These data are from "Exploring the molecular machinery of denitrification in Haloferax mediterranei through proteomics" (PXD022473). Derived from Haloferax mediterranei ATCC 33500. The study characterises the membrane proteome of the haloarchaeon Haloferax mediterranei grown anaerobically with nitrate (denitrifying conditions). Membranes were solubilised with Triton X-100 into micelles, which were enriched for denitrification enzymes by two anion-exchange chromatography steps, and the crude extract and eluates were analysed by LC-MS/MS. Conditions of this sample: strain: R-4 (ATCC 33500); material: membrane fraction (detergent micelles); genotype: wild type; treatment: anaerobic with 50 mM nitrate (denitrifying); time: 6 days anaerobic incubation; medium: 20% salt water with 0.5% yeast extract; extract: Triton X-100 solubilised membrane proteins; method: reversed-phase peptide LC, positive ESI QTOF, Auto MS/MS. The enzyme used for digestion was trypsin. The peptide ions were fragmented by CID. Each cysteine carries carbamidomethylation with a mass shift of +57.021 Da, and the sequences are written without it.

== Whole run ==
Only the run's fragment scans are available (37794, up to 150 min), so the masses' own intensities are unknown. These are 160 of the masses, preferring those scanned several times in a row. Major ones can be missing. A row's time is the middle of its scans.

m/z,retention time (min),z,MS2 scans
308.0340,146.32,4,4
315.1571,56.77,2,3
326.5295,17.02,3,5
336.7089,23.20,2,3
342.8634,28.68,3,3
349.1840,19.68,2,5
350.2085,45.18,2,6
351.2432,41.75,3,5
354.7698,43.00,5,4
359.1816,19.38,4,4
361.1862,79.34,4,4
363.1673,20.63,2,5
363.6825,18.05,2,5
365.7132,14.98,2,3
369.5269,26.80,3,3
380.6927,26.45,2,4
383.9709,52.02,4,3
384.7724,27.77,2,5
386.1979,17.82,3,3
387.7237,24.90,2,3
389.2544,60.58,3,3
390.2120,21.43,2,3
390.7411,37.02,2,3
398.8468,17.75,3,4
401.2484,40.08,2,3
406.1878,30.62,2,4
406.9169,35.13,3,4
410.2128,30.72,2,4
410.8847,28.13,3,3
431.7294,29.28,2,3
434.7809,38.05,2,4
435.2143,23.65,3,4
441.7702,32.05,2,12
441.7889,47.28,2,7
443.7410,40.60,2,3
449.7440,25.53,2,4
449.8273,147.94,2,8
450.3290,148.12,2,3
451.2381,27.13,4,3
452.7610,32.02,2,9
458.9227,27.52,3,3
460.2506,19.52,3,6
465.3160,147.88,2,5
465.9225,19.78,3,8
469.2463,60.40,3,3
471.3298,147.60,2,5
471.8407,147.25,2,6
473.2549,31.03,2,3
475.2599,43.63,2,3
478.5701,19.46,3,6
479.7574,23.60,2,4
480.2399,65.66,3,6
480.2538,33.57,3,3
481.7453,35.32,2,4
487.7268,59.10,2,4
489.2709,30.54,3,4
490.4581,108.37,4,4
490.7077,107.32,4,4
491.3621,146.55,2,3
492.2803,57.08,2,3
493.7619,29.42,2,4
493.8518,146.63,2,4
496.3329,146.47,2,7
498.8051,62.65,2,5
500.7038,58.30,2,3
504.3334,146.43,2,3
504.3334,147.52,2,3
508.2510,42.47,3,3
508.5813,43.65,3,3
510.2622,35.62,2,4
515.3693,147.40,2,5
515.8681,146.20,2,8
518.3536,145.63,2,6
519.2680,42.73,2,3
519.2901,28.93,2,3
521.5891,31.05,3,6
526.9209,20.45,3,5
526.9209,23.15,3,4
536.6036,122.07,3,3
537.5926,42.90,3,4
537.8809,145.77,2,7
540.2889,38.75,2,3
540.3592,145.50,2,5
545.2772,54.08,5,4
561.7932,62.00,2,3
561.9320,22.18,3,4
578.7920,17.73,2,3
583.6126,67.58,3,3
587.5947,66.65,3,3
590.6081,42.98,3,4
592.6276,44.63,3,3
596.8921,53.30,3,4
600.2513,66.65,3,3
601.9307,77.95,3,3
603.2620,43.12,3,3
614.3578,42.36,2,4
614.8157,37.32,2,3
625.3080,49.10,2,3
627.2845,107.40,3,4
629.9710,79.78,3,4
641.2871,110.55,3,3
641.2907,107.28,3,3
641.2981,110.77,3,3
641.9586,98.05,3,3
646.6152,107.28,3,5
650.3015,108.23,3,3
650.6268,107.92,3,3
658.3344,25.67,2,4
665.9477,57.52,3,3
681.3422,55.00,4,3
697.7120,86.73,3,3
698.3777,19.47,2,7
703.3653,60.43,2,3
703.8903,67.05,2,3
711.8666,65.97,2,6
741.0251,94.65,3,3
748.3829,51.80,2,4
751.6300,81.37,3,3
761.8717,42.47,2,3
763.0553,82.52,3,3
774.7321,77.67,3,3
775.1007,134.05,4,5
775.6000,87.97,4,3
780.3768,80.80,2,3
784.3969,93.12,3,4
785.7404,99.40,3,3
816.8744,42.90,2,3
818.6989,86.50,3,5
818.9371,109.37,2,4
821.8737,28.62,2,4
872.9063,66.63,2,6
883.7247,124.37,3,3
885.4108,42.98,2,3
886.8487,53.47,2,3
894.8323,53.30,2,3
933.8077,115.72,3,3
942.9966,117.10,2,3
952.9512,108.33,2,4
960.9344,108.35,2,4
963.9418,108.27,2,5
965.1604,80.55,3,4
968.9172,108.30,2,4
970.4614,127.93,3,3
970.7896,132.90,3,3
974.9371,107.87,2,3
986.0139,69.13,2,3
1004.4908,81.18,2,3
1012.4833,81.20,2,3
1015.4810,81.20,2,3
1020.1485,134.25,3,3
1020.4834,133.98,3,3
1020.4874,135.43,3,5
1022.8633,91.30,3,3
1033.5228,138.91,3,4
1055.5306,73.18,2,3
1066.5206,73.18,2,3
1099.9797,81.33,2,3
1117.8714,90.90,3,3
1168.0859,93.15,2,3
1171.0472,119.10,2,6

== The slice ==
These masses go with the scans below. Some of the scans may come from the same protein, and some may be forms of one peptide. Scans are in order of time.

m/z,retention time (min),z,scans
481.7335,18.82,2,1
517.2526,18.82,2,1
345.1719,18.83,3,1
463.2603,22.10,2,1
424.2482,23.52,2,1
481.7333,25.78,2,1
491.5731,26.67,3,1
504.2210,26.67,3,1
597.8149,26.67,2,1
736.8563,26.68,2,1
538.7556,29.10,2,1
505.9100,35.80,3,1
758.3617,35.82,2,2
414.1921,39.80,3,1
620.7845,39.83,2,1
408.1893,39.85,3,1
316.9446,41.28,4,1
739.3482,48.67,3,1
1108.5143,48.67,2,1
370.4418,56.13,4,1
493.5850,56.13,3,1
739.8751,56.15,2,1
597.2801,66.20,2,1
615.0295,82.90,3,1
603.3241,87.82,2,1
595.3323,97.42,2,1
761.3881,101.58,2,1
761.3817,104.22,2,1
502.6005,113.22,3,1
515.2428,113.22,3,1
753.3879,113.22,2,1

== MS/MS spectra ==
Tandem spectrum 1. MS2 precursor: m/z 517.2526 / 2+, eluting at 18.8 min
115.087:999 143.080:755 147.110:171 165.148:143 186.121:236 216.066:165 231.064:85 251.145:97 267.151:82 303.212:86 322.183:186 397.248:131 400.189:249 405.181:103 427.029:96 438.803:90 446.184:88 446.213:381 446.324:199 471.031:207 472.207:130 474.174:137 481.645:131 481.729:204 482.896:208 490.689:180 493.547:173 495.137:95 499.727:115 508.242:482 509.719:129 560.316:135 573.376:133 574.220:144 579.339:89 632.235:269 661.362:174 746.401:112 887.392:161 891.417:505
Possible peptides:
- AADDTYHLK (confidence 0.99)
From: Succinate dehydrogenase (sdhB, I3R8D6)
Peak identities: a2 = 115.087 | b2 = 143.080 | y7 = 891.417 | parent-H2O++ = 508.242 | y7++ = 446.213 | y8++ = 481.729 | y5-H2O++ = 322.183 | y5 = 661.362 | y1 = 147.110 | b8 = 887.392 | b5 = 474.174 | y4 = 560.316 | y3 = 397.248 | a5 = 446.184

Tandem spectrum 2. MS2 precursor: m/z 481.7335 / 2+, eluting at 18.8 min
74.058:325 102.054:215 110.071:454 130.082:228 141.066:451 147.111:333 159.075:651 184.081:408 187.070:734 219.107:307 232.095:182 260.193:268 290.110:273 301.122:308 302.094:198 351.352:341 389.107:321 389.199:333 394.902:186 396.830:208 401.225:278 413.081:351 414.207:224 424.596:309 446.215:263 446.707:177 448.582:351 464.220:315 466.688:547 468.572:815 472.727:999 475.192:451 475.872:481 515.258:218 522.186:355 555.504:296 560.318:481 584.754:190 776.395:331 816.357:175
Against scan 1, this peptide measures about 71.04 Da lighter. Shared peaks include that scan's y1, y4 and y7++. Moved by the same mass: that scan's b8 to 816.357 (b7 here).
Possible peptides:
- ADDTYHLK (confidence 0.98)
From: Succinate dehydrogenase (sdhB, I3R8D6)
Peak identities: parent-H2O++ = 472.727 | b2 = 187.070 | a2 = 159.075 | y4 = 560.318 | immonium H = 110.071 | y1 = 147.111 | y6 = 776.395 | y2 = 260.193 | y7++ = 446.215 | int TYHL = 515.258 | b3 = 302.094 | b7 = 816.357

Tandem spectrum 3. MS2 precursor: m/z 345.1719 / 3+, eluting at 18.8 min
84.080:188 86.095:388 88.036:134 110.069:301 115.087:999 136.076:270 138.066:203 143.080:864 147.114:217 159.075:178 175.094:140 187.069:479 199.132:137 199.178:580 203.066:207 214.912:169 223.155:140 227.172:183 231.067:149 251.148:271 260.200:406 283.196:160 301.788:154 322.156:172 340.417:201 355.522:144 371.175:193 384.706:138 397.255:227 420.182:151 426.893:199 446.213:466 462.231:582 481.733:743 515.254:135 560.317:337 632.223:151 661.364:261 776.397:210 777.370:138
The same neutral mass as scan 1, at another charge and at about the same time. Shared peaks include scan 1's b2, y1, y3, y4, y5, y7++ and y8++.
Possible peptides:
- AADDTYHLK (confidence 0.99)
From: Succinate dehydrogenase (sdhB, I3R8D6)
Peak identities: a2 = 115.087 | b2 = 143.080 | y8++ = 481.733 | int AD = 187.069 | y7++ = 446.213 | y2 = 260.200 | immonium L/I = 86.095 | y4 = 560.317 | immonium H = 110.069 | int HL = 251.148 | immonium Y = 136.076 | y5 = 661.364 | y3 = 397.255 | y1 = 147.114 | y6 = 776.397 | immonium K-NH3 = 84.080 | int AD-CO = 159.075 | int HL-CO = 223.155 | y3++ = 199.132

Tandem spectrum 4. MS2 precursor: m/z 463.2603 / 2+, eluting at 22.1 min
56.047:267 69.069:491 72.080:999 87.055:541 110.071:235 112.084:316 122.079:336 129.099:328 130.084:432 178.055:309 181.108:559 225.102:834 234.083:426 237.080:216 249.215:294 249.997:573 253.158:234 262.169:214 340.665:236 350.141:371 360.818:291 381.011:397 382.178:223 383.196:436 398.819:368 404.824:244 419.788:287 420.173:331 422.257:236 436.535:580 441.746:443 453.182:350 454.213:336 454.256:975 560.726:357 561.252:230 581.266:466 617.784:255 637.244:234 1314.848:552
Possible peptides:
- HSLENVVK (confidence 0.80)
- something else (confidence 0.20)
From: UDP-N-acetyl-D-mannosamine dehydrogenase (E6P09_00970, A0A4P8P1H3), if the peptide is right
Peak identities: immonium V = 72.080 | parent-H2O++ = 454.256 | b2 = 225.102 | immonium N = 87.055 | b5 = 581.266 | immonium H = 110.071

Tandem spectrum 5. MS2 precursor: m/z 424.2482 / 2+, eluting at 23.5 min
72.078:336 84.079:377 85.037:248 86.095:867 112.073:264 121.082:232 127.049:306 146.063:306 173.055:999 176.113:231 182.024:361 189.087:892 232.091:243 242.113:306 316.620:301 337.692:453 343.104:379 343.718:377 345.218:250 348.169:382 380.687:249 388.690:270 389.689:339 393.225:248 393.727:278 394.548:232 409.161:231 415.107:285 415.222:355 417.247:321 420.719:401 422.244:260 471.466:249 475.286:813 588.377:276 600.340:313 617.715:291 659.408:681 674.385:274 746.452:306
Possible peptides:
- TSAIGGTIK (confidence 0.98)
From: UDP-N-acetyl-D-mannosamine dehydrogenase (E6P09_00970, A0A4P8P1H3)
Peak identities: b2 = 189.087 | immonium L/I = 86.095 | y5 = 475.286 | y7 = 659.408 | b3-H2O = 242.113 | y8 = 746.452 | y6 = 588.377

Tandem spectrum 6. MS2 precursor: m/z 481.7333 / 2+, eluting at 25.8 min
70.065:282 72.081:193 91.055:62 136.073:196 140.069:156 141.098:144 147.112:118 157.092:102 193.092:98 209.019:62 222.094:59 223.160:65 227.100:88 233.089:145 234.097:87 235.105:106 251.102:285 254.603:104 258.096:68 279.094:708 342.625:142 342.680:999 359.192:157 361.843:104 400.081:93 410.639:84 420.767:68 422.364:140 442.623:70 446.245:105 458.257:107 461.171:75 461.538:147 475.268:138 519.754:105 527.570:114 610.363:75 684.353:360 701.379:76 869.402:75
Possible peptides:
- YDPEVPDK (confidence 0.35)
- something else (confidence 0.65)
From: Succinate dehydrogenase (sdhB, I3R8D6), if the peptide is right
Peak identities: y6++ = 342.680 | b2 = 279.094 | y6 = 684.353 | a2 = 251.102 | immonium P = 70.065 | immonium Y = 136.073 | immonium V = 72.081 | y3 = 359.192 | y1 = 147.112 | y4 = 458.257 | int PE = 227.100

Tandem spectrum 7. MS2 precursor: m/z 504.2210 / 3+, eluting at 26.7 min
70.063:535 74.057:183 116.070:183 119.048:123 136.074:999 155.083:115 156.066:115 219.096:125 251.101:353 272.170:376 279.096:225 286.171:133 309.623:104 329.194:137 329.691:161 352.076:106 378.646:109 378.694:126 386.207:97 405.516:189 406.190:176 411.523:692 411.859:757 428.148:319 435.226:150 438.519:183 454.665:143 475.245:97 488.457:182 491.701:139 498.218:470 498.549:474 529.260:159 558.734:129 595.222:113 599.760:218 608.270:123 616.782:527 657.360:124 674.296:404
Possible peptides:
- YDPEVPDKQEPR and a calcium ion in place of two protons (+37.947 Da), position not fixed by the fragments (confidence 0.90)
From: Succinate dehydrogenase (sdhB, I3R8D6)
Peak identities: immonium Y = 136.074 | y10+++ iso1 = 411.859 | y10+++ = 411.523 | immonium P = 70.063 | y10++ = 616.782 | parent-NH3+++ = 498.549 | parent-H2O+++ = 498.218 | y11++ = 674.296 | y2 = 272.170 | a2 = 251.101 | b2 = 279.096 | y7++ = 435.226 | b8++ = 491.701 | y5 = 657.360 | y10-NH3++ = 608.270

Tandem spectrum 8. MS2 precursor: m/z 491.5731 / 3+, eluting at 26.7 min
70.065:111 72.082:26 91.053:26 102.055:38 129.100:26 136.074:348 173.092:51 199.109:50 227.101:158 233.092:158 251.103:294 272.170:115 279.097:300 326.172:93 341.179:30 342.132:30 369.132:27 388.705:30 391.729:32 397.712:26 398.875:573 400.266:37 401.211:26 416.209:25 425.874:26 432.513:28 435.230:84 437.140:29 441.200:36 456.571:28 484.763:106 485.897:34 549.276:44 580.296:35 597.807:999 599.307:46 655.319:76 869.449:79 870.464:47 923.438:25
Against scan 7, this peptide measures about 37.94 Da lighter. Shared peaks include scan 7's b2, y2 and y7++. Shifted by that mass, divided by the ion's charge: scan 7's y10++ to 597.807, y10+++ to 398.875, y11++ to 655.319.
Possible peptides:
- YDPEVPDKQEPR (confidence 0.99)
From: Succinate dehydrogenase (sdhB, I3R8D6)
Peak identities: y10++ = 597.807 | y10+++ = 398.875 | immonium Y = 136.074 | b2 = 279.097 | a2 = 251.103 | int PE = 227.101 | y2 = 272.170 | immonium P = 70.065 | y8++ = 484.763 | int PEV = 326.172 | y7++ = 435.230 | y7 = 869.449 | y11++ = 655.319 | int PE-CO = 199.109 | y9++ = 549.276 | immonium E = 102.055 | int DPEV = 441.200 | parent-NH3+++ = 485.897 | int PDK = 341.179 | immonium V = 72.082 | y3 = 401.211

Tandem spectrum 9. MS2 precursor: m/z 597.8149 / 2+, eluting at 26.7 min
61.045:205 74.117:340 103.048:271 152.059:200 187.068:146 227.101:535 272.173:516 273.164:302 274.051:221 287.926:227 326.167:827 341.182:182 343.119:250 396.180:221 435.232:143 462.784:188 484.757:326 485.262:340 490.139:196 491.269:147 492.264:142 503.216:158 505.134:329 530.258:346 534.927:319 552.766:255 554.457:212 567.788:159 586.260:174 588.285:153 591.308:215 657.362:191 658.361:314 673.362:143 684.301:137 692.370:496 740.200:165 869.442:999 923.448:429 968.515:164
Possible peptides:
- PEVPDKQEPR (confidence 0.45)
- something else (confidence 0.55)
From: Succinate dehydrogenase (sdhB, I3R8D6), if the peptide is right
Peak identities: y7 = 869.442 | b3 = 326.167 | b2 = 227.101 | y2 = 272.173 | b8 = 923.448 | y8++ iso1 = 485.262 | y8++ = 484.757 | y5 = 657.362 | int PDK = 341.182 | y8 = 968.515 | y7++ = 435.232

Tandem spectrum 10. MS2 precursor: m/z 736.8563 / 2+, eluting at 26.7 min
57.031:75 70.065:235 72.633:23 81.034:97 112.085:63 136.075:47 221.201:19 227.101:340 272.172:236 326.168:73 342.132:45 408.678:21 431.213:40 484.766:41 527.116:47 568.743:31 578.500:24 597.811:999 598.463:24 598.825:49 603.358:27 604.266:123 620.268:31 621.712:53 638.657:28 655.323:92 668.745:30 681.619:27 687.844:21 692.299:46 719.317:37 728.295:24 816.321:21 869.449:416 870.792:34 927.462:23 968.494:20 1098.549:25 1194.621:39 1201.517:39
The same neutral mass as scan 8, in a different charge state and at about the same time. The peaks in common include scan 8's y2, y7, y8++, y10++ and y11++.
Possible peptides:
- YDPEVPDKQEPR (confidence 0.90)
From: Succinate dehydrogenase (sdhB, I3R8D6)
Peak identities: y10++ = 597.811 | y7 = 869.449 | int PE = 227.101 | y2 = 272.172 | immonium P = 70.065 | b5 = 604.266 | y11++ = 655.323 | immonium Y = 136.075 | int DPE = 342.132 | y8++ = 484.766 | b10 = 1201.517 | y10 = 1194.621

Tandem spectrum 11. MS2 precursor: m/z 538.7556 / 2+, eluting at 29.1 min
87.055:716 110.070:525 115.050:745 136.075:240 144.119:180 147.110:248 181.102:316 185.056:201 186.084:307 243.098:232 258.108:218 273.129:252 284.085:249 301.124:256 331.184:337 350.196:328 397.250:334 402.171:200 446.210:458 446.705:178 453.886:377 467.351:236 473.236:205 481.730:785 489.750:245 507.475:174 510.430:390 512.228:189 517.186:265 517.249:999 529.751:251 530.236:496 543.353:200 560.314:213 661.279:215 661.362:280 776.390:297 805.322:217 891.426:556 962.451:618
Compared with scan 3, the neutral mass is about 43.00 Da heavier. Shared peaks include scan 3's y1, y3, y4, y5, y6, y7++ and y8++. Moved by the same mass: that scan's b2 to 186.084.
Possible peptides:
- [Carbamyl]-AADDTYHLK (confidence 0.75)
- something else (confidence 0.25)
From: Succinate dehydrogenase (sdhB, I3R8D6), if the peptide is right
Peak identities: y8++ = 481.730 | b1 = 115.050 | a1 = 87.055 | y8 = 962.451 | y7 = 891.426 | immonium H = 110.070 | parent-NH3++ = 530.236 | y7++ = 446.210 | y5++ = 331.184 | y3 = 397.250 | b2 = 186.084 | y6 = 776.390 | y5 = 661.362 | b5 = 517.186 | parent-H2O++ = 529.751 | y1 = 147.110 | immonium Y = 136.075 | y4 = 560.314 | int TYH = 402.171

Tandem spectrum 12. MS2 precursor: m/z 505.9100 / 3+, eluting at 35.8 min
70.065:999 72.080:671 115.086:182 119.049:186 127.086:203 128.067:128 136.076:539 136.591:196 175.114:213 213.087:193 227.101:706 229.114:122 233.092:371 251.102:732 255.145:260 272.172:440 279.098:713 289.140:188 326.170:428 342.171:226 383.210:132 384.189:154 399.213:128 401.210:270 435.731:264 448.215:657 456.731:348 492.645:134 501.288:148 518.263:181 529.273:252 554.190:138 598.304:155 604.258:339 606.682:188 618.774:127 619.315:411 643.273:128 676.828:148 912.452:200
Against scan 10, this peptide measures about 43.01 Da heavier. The peaks in common include scan 10's b5 and y2. Moved by the same mass, divided by the ion's charge: scan 10's y7 to 912.452, y10++ to 619.315, y11++ to 676.828.
Possible peptides:
- YDPEVPDK[Carbamyl]QEPR (confidence 0.85)
- something else (confidence 0.15)
From: Succinate dehydrogenase (sdhB, I3R8D6)
Peak identities: immonium P = 70.065 | a2 = 251.102 | b2 = 279.098 | int PE = 227.101 | immonium V = 72.080 | y7-NH3++ = 448.215 | immonium Y = 136.076 | y2 = 272.172 | int PEV = 326.170 | y10++ = 619.315 | y7++ = 456.731 | b5 = 604.258 | y3 = 401.210 | y2-NH3 = 255.145 | y4 = 529.273 | y7 = 912.452 | y2++ = 136.591 | int DP = 213.087 | y3-NH3 = 384.189 | y11++ = 676.828 | y3-H2O = 383.210

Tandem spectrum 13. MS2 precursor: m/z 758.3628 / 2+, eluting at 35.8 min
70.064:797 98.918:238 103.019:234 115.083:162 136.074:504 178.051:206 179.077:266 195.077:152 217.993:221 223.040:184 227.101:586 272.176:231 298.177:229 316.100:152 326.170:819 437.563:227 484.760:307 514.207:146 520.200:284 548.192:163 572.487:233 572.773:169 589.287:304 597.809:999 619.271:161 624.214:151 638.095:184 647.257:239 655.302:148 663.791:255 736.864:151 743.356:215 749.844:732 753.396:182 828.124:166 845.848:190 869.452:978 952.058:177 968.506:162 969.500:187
Possible peptides: unknown

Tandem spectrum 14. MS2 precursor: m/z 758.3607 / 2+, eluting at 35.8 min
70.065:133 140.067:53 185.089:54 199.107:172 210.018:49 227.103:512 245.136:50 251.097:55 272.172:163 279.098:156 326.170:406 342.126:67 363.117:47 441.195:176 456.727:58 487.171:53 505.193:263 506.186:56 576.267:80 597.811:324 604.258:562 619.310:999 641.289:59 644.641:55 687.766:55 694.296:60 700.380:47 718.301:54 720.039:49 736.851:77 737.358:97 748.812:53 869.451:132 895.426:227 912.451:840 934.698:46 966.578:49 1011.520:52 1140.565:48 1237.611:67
Same neutral mass as scan 12, in a different charge state and at about the same time. Recurring here: that scan's b2, b5, y2, y7, y7++ and y10++.
Possible peptides:
- YDPEVPDK[Carbamyl]QEPR (confidence 0.85)
- something else (confidence 0.15)
From: Succinate dehydrogenase (sdhB, I3R8D6)
Peak identities: y10++ = 619.310 | y7 = 912.451 | b5 = 604.258 | int PE = 227.103 | int PEV = 326.170 | b4 = 505.193 | y7-NH3 = 895.426 | int DPEV = 441.195 | int PE-CO = 199.107 | y2 = 272.172 | b2 = 279.098 | immonium P = 70.065 | a5 = 576.267 | y10 = 1237.611 | int PDK[Carbamyl]QE = 641.289 | y7++ = 456.727 | y8 = 1011.520 | y9 = 1140.565 | y5 = 700.380

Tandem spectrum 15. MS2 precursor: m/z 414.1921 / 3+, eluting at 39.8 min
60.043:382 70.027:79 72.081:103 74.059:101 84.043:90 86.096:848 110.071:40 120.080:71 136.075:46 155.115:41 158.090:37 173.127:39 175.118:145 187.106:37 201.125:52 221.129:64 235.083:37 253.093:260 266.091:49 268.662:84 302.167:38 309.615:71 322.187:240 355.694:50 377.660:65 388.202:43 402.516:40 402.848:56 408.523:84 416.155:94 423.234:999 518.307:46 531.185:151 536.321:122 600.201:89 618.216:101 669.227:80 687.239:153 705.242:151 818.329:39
Possible peptides:
- DHYDSSLTFR (confidence 0.99)
From: Succinate dehydrogenase (sdhB, I3R8D6)
Peak identities: y3 = 423.234 | immonium L/I = 86.096 | immonium S = 60.043 | b2 = 253.093 | y2 = 322.187 | b6-H2O = 687.239 | b4 = 531.185 | b6 = 705.242 | y1 = 175.118 | y4 = 536.321 | immonium T = 74.059 | b5 = 618.216 | b3 = 416.155 | b5-H2O = 600.201 | y4++ = 268.662 | b5++ = 309.615 | immonium F = 120.080 | y6++ = 355.694 | b4++ = 266.091 | immonium Y = 136.075 | y4-H2O = 518.307 | immonium H = 110.071 | b7 = 818.329 | b2-H2O = 235.083 | y1-NH3 = 158.090

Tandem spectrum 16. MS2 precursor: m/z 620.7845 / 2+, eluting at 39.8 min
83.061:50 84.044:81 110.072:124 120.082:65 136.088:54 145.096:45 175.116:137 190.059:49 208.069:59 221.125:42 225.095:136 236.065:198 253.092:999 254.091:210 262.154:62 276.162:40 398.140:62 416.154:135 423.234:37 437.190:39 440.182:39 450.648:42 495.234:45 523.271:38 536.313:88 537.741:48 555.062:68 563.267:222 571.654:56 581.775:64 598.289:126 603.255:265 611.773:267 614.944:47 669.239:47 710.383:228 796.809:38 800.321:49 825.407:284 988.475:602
The same neutral mass as scan 15, at another charge and at about the same time. Shared peaks include that scan's b2, b3, y1, y3 and y4.
Possible peptides:
- DHYDSSLTFR (confidence 0.99)
From: Succinate dehydrogenase (sdhB, I3R8D6)
Peak identities: b2 = 253.092 | y8 = 988.475 | y7 = 825.407 | parent-H2O++ = 611.773 | y6 = 710.383 | y9++ = 563.267 | y1 = 175.116 | a2 = 225.095 | b3 = 416.154 | immonium H = 110.072 | y4 = 536.313 | immonium F = 120.082 | b3-H2O = 398.140 | b7-H2O = 800.321 | y3 = 423.234

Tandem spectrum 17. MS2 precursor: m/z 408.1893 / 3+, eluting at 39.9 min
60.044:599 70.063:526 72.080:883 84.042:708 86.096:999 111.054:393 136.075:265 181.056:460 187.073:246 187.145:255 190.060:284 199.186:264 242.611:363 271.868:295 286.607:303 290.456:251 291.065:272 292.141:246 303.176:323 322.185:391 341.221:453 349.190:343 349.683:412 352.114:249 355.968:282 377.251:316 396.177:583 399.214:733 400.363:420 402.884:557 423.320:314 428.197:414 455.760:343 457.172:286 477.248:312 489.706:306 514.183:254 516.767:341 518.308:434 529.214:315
Possible peptides: no reliable match

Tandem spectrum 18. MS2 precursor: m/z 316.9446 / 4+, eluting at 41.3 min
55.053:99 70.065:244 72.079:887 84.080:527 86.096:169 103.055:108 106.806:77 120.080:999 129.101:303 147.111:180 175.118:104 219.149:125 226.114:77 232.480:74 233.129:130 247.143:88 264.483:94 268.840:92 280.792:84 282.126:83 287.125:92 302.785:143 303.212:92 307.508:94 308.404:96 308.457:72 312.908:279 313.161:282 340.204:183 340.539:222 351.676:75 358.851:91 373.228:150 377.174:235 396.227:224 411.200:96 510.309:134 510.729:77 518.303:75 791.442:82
Possible peptides:
- FVVKPYLDKR (confidence 0.85)
- something else (confidence 0.15)
From: FsxA (BM92_12590, A0A059TNU5)
Peak identities: immonium F = 120.080 | immonium V = 72.079 | immonium K-NH3 = 84.080 | immonium P = 70.065 | y6++ = 396.227 | y8+++ iso1 = 340.539 | y8+++ = 340.204 | immonium L/I = 86.096 | y9+++ = 373.228 | a2 = 219.149 | y1 = 175.118 | y6+++ = 264.483 | y2 = 303.212 | b2 = 247.143 | y6 = 791.442

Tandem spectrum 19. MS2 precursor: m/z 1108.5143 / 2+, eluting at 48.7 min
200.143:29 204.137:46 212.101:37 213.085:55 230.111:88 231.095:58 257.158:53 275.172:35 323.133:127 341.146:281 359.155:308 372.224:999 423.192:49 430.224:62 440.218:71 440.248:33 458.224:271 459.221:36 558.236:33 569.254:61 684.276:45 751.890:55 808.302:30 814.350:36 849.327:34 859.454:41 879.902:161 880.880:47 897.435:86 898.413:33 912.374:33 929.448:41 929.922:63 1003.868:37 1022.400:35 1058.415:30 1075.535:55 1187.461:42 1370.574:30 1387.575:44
Possible peptides:
- [Acetyl]-STQVPDQVEDESSAETVPAGK (confidence 0.90)
From: Succinate dehydrogenase (sdhB, I3R8D6)
Peak identities: y4 = 372.224 | b3 = 359.155 | b3-H2O = 341.146 | b4 = 458.224 | y17++ = 879.902 | b8 = 897.435 | b4-H2O = 440.218 | int PDQVE = 569.254 | b2 = 231.095 | b2-H2O = 213.085 | y11 = 1075.535 | y2 = 204.137 | y18++ = 929.448 | y9 = 859.454 | y3 = 275.172

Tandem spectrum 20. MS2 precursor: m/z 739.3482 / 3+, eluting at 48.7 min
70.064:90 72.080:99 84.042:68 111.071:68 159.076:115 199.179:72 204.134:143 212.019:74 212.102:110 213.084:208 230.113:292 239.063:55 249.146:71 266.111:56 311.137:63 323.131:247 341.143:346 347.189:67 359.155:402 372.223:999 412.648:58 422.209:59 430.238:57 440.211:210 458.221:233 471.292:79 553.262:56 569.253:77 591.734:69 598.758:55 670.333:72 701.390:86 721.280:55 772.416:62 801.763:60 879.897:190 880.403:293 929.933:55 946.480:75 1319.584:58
The same neutral mass as scan 19, in a different charge state and at about the same time. Recurring here: that scan's b3, b4, y2, y4 and y17++.
Possible peptides:
- [Acetyl]-STQVPDQVEDESSAETVPAGK (confidence 0.99)
From: Succinate dehydrogenase (sdhB, I3R8D6)
Peak identities: y4 = 372.223 | b3 = 359.155 | b3-H2O = 341.143 | b8-NH3 = 880.403 | int TQ = 230.113 | b4 = 458.221 | b4-H2O = 440.211 | b2-H2O = 213.084 | y17++ = 879.897 | y2 = 204.134 | int SA = 159.076 | int TQ-H2O = 212.102 | immonium V = 72.080 | immonium P = 70.064 | y5 = 471.292 | int PDQVE = 569.253 | y10 = 946.480 | y8 = 772.416 | y13 = 1319.584

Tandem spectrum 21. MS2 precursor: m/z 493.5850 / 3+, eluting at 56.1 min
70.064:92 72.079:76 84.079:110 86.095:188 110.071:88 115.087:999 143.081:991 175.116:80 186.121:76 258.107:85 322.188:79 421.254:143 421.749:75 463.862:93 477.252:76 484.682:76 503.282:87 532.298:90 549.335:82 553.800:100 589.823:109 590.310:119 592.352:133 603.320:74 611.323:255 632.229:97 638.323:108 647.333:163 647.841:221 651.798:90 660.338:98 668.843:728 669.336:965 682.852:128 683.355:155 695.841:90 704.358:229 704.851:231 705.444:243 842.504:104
Compared with scan 3, this peptide measures about 445.24 Da heavier. Recurring here: scan 3's b2. Shifted by that mass, divided by the ion's charge: scan 3's y1 to 592.352 (y4 here), y2 to 705.444 (y5 here), y3 to 842.504 (y6 here), y3++ to 421.749 (y6++ here), y7++ to 668.843 (y10++ here).
Possible peptides:
- AADDTYHLK[Carbamyl]VFR (confidence 0.90)
From: Succinate dehydrogenase (sdhB, I3R8D6)
Peak identities: a2 = 115.087 | b2 = 143.081 | y10++ = 668.843 | y9++ = 611.323 | y5 = 705.444 | y11++ = 704.358 | immonium L/I = 86.095 | y3 = 421.254 | y4 = 592.352 | y6 = 842.504 | y8++ = 553.800 | y11-NH3++ = 695.841 | immonium H = 110.071 | y7++ = 503.282 | b3 = 258.107 | y1 = 175.116 | y2 = 322.188 | immonium V = 72.079 | y6++ = 421.749

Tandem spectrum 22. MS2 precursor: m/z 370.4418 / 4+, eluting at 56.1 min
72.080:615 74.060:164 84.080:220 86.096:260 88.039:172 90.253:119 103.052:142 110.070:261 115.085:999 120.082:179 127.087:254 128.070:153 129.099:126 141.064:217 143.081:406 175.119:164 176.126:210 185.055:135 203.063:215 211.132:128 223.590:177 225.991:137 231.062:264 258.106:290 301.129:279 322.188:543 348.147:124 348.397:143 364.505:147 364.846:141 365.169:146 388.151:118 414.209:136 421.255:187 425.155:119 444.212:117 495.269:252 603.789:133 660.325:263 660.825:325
Possible peptides:
- AADDTYHLK[Carbamyl]VFR (confidence 0.35)
- something else (confidence 0.65)
From: Succinate dehydrogenase (sdhB, I3R8D6), if the peptide is right
Peak identities: a2 = 115.085 | immonium V = 72.080 | y2 = 322.188 | b2 = 143.081 | y10-NH3++ iso1 = 660.825 | b3 = 258.106 | int YH = 301.129 | int DD = 231.062 | y10-NH3++ = 660.325 | immonium H = 110.070 | immonium L/I = 86.096 | y3 = 421.255 | immonium F = 120.082 | immonium D = 88.039 | immonium T = 74.060 | y1 = 175.119 | y3++ = 211.132

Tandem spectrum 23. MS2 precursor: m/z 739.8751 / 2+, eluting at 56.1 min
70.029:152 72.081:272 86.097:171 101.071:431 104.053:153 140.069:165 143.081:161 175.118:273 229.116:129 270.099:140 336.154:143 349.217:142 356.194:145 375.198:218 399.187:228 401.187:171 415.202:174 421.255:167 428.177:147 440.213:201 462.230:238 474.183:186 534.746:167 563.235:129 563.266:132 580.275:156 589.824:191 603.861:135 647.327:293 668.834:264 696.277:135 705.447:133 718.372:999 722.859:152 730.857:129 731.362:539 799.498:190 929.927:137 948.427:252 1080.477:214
Possible peptides:
- AADDTYHLK[Carbamyl]VFR (confidence 0.30)
- something else (confidence 0.70)
From: Succinate dehydrogenase (sdhB, I3R8D6), if the peptide is right
Peak identities: parent-NH3++ = 731.362 | y1 = 175.118 | immonium V = 72.081 | y10++ = 668.834 | b5 = 474.183 | immonium L/I = 86.097 | y3 = 421.255 | b2 = 143.081

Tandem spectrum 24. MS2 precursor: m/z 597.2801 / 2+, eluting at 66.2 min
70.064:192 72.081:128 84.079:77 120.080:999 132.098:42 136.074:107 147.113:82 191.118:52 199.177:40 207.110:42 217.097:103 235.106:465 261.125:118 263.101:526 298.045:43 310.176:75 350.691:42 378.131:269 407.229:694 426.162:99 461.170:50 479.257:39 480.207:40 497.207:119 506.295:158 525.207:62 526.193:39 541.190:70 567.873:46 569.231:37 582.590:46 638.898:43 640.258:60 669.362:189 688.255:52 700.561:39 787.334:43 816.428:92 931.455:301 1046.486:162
Possible peptides:
- FDDFYVPYK (confidence 0.99)
From: Succinate dehydrogenase (sdhB, I3R8D6)
Peak identities: immonium F = 120.080 | y3 = 407.229 | b2 = 263.101 | a2 = 235.106 | y7 = 931.455 | b3 = 378.131 | immonium P = 70.064 | y5 = 669.362 | y8 = 1046.486 | y4 = 506.295 | immonium V = 72.081 | int PY = 261.125 | immonium Y = 136.074 | y6 = 816.428 | y1 = 147.113 | immonium K-NH3 = 84.079 | y2 = 310.176 | int DDFY = 541.190 | b4 = 525.207 | b5 = 688.255 | b6 = 787.334

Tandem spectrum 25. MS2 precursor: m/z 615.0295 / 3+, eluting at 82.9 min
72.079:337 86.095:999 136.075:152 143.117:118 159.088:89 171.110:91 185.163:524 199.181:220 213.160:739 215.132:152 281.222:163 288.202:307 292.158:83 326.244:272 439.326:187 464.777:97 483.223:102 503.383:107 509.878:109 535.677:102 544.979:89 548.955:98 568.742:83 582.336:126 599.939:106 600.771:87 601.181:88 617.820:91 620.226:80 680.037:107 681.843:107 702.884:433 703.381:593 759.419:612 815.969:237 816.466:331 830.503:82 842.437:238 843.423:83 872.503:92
Possible peptides:
- VLILGLTYKPNVEDIR (confidence 0.90)
From: UDP-N-acetyl-D-mannosamine dehydrogenase (E6P09_00970, A0A4P8P1H3)
Peak identities: immonium L/I = 86.095 | b2 = 213.160 | y13++ = 759.419 | y12++ iso1 = 703.381 | a2 = 185.163 | y12++ = 702.884 | immonium V = 72.079 | y14++ iso1 = 816.466 | y2 = 288.202 | b3 = 326.244 | y7 = 842.437 | y14++ = 815.969 | b4 = 439.326 | immonium Y = 136.075 | y15++ = 872.503 | y10++ = 617.820

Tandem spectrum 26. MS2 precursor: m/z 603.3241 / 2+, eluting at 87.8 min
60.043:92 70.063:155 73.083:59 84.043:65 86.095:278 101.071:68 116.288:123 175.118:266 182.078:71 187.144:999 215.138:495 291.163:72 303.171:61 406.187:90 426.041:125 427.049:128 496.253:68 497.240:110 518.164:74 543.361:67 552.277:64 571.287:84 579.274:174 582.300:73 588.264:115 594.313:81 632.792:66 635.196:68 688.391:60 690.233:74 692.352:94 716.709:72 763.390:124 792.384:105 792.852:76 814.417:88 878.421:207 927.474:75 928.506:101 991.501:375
Possible peptides:
- TILDALM[Oxidation]WAR (confidence 0.98)
From: Succinate dehydrogenase (sdhB, I3R8D6)
Peak identities: a2 = 187.144 | b2 = 215.138 | y8 = 991.501 | immonium L/I = 86.095 | y1 = 175.118 | y7 = 878.421 | y4 = 579.274 | y6 = 763.390 | y5 = 692.352 | y7-CH4SO = 814.417 | parent-H2O++ = 594.313 | y8++ = 496.253

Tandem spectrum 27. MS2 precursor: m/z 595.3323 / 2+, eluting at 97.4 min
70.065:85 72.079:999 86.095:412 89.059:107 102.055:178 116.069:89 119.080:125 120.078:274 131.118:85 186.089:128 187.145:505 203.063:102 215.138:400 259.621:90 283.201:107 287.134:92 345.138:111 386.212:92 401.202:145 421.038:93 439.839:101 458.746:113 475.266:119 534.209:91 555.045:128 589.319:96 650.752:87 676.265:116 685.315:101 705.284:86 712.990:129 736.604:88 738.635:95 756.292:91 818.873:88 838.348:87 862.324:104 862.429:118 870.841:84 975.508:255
Possible peptides: unidentified

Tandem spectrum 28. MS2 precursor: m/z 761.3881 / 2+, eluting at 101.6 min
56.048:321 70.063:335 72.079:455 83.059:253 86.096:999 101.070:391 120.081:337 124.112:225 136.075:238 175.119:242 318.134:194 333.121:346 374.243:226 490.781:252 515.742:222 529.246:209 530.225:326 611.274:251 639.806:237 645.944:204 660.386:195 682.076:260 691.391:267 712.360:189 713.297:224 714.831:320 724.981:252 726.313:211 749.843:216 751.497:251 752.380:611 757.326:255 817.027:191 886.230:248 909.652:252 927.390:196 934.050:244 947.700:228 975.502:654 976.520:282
Possible peptides:
- QGM[Oxidation]TILDALMWAR (confidence 0.90)
From: Succinate dehydrogenase (sdhB, I3R8D6)
Peak identities: immonium L/I = 86.096 | y8 = 975.502 | parent-H2O++ = 752.380 | a1 = 101.070 | b3 = 333.121 | b5-NH3 = 530.225 | y1 = 175.119 | b5-H2O = 529.246

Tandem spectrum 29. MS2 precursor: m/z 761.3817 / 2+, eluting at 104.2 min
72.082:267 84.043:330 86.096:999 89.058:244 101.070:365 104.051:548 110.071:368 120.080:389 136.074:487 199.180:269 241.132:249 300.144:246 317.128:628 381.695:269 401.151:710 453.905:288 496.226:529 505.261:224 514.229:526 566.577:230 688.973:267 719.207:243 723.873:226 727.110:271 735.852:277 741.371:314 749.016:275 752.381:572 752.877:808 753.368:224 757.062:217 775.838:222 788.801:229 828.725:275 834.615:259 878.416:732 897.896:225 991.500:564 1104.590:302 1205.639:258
Possible peptides:
- QGMTILDALM[Oxidation]WAR (confidence 0.90)
From: Succinate dehydrogenase (sdhB, I3R8D6)
Peak identities: immonium L/I = 86.096 | parent-NH3++ = 752.877 | y7 = 878.416 | b4-NH3 = 401.151 | b3 = 317.128 | parent-H2O++ = 752.381 | y8 = 991.500 | immonium M = 104.051 | b5-NH3 = 514.229 | a1 = 101.070 | b7-H2O = 741.371 | y9 = 1104.590 | y10 = 1205.639

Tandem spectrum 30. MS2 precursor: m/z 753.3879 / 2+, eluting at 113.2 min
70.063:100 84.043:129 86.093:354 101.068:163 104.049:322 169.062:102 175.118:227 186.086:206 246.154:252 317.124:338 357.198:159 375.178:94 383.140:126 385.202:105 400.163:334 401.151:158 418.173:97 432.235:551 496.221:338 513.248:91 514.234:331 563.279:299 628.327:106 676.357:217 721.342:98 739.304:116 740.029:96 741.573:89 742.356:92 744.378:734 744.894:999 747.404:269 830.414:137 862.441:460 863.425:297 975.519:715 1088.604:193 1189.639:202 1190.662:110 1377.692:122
Compared with scan 29, the neutral mass is about 15.99 Da lighter. Shared peaks include that scan's b3. Shifted by that mass: scan 29's y7 to 862.441, y8 to 975.519, y9 to 1088.604, y10 to 1189.639.
Possible peptides:
- QGMTILDALMWAR (confidence 0.99)
From: Succinate dehydrogenase (sdhB, I3R8D6)
Peak identities: parent-H2O++ = 744.378 | y8 = 975.519 | y3 = 432.235 | y7 = 862.441 | b3 = 317.124 | b4-H2O = 400.163 | b5-NH3 = 514.234 | y4 = 563.279 | y6 = 747.404 | y2 = 246.154 | y1 = 175.118 | y5 = 676.357 | b2 = 186.086 | y10 = 1189.639 | y9 = 1088.604 | b4-NH3 = 401.151 | b8 = 830.414 | immonium Q-NH3 = 84.043 | y12 = 1377.692 | b2-NH3 = 169.062 | b4 = 418.173 | b7-NH3 = 742.356 | b5-H2O = 513.248

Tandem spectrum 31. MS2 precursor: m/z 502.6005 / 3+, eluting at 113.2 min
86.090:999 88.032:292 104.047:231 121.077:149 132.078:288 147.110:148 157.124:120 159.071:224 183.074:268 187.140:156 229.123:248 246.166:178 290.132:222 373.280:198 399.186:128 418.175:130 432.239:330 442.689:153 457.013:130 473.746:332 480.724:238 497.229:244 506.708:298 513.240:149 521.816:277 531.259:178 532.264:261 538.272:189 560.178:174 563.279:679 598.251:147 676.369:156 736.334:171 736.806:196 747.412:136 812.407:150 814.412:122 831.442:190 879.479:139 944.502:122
The same neutral mass as scan 30, in a different charge state and at about the same time. The peaks in common include scan 30's b4, y3, y4, y5 and y6.
Possible peptides:
- QGMTILDALMWAR (confidence 0.90)
From: Succinate dehydrogenase (sdhB, I3R8D6)
Peak identities: y4 = 563.279 | y3 = 432.239 | b5 = 531.259 | y5 = 676.369 | b8-H2O = 812.407 | b5-H2O = 513.240 | y6 = 747.412 | b4 = 418.175

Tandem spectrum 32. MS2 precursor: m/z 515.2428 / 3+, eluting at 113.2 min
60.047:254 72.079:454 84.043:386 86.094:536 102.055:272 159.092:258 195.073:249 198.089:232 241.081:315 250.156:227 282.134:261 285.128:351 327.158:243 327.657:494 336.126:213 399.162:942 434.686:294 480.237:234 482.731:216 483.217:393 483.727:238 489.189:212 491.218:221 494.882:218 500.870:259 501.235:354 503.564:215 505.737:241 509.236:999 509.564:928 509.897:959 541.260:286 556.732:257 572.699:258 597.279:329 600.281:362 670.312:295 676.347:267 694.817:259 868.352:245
Possible peptides: none found

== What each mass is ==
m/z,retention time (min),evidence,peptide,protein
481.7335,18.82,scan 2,ADDTYHLK,sdhB
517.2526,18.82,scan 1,AADDTYHLK,sdhB
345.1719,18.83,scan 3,AADDTYHLK,sdhB
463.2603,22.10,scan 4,HSLENVVK (uncertain),"UDP-N-acetyl-D-mannosamine dehydrogenase (A0A4P8P1H3), if the peptide is right"
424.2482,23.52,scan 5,TSAIGGTIK,UDP-N-acetyl-D-mannosamine dehydrogenase (A0A4P8P1H3)
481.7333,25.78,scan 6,YDPEVPDK (only a guess),"sdhB, if the peptide is right"
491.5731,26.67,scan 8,YDPEVPDKQEPR,sdhB
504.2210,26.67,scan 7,"YDPEVPDKQEPR, carrying a calcium ion in place of two protons (+37.947 Da) at an undetermined site",sdhB
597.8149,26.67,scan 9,PEVPDKQEPR (only a guess),"sdhB, if the peptide is right"
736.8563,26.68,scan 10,YDPEVPDKQEPR,sdhB
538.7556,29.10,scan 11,[Carbamyl]-AADDTYHLK (uncertain),"sdhB, if the peptide is right"
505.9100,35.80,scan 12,YDPEVPDK[Carbamyl]QEPR,sdhB
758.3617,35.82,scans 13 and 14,YDPEVPDK[Carbamyl]QEPR,sdhB
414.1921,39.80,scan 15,DHYDSSLTFR,sdhB
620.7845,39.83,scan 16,DHYDSSLTFR,sdhB
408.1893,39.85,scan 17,unknown,-
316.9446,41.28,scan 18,FVVKPYLDKR,FsxA (A0A059TNU5)
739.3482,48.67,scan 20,[Acetyl]-STQVPDQVEDESSAETVPAGK,sdhB
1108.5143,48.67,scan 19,[Acetyl]-STQVPDQVEDESSAETVPAGK,sdhB
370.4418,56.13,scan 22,AADDTYHLK[Carbamyl]VFR (only a guess),"sdhB, if the peptide is right"
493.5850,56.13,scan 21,AADDTYHLK[Carbamyl]VFR,sdhB
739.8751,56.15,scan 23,AADDTYHLK[Carbamyl]VFR (only a guess),"sdhB, if the peptide is right"
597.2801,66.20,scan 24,FDDFYVPYK,sdhB
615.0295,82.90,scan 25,VLILGLTYKPNVEDIR,UDP-N-acetyl-D-mannosamine dehydrogenase (A0A4P8P1H3)
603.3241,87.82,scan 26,TILDALM[Oxidation]WAR,sdhB
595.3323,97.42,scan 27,unknown,-
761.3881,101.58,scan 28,QGM[Oxidation]TILDALMWAR,sdhB
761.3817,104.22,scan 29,QGMTILDALM[Oxidation]WAR,sdhB
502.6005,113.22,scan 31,QGMTILDALMWAR,sdhB
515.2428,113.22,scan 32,unknown,-
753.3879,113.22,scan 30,QGMTILDALMWAR,sdhB

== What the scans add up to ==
- Scans 1, 2, 3, 7, 8, 10, 12, 14, 15, 16, 19, 20, 21, 24, 26, 28, 29, 30 and 31: 9 peptides of Succinate dehydrogenase (sdhB, I3R8D6). These scans cover residues 2-22 and 50-105 of its 293 residues. Scans 6, 9, 11, 22 and 23 may belong here too.
- Scans 5 and 25: 2 peptides of UDP-N-acetyl-D-mannosamine dehydrogenase (E6P09_00970, A0A4P8P1H3). These scans cover residues 329-353 of its 442 residues. Scan 4 may belong here too.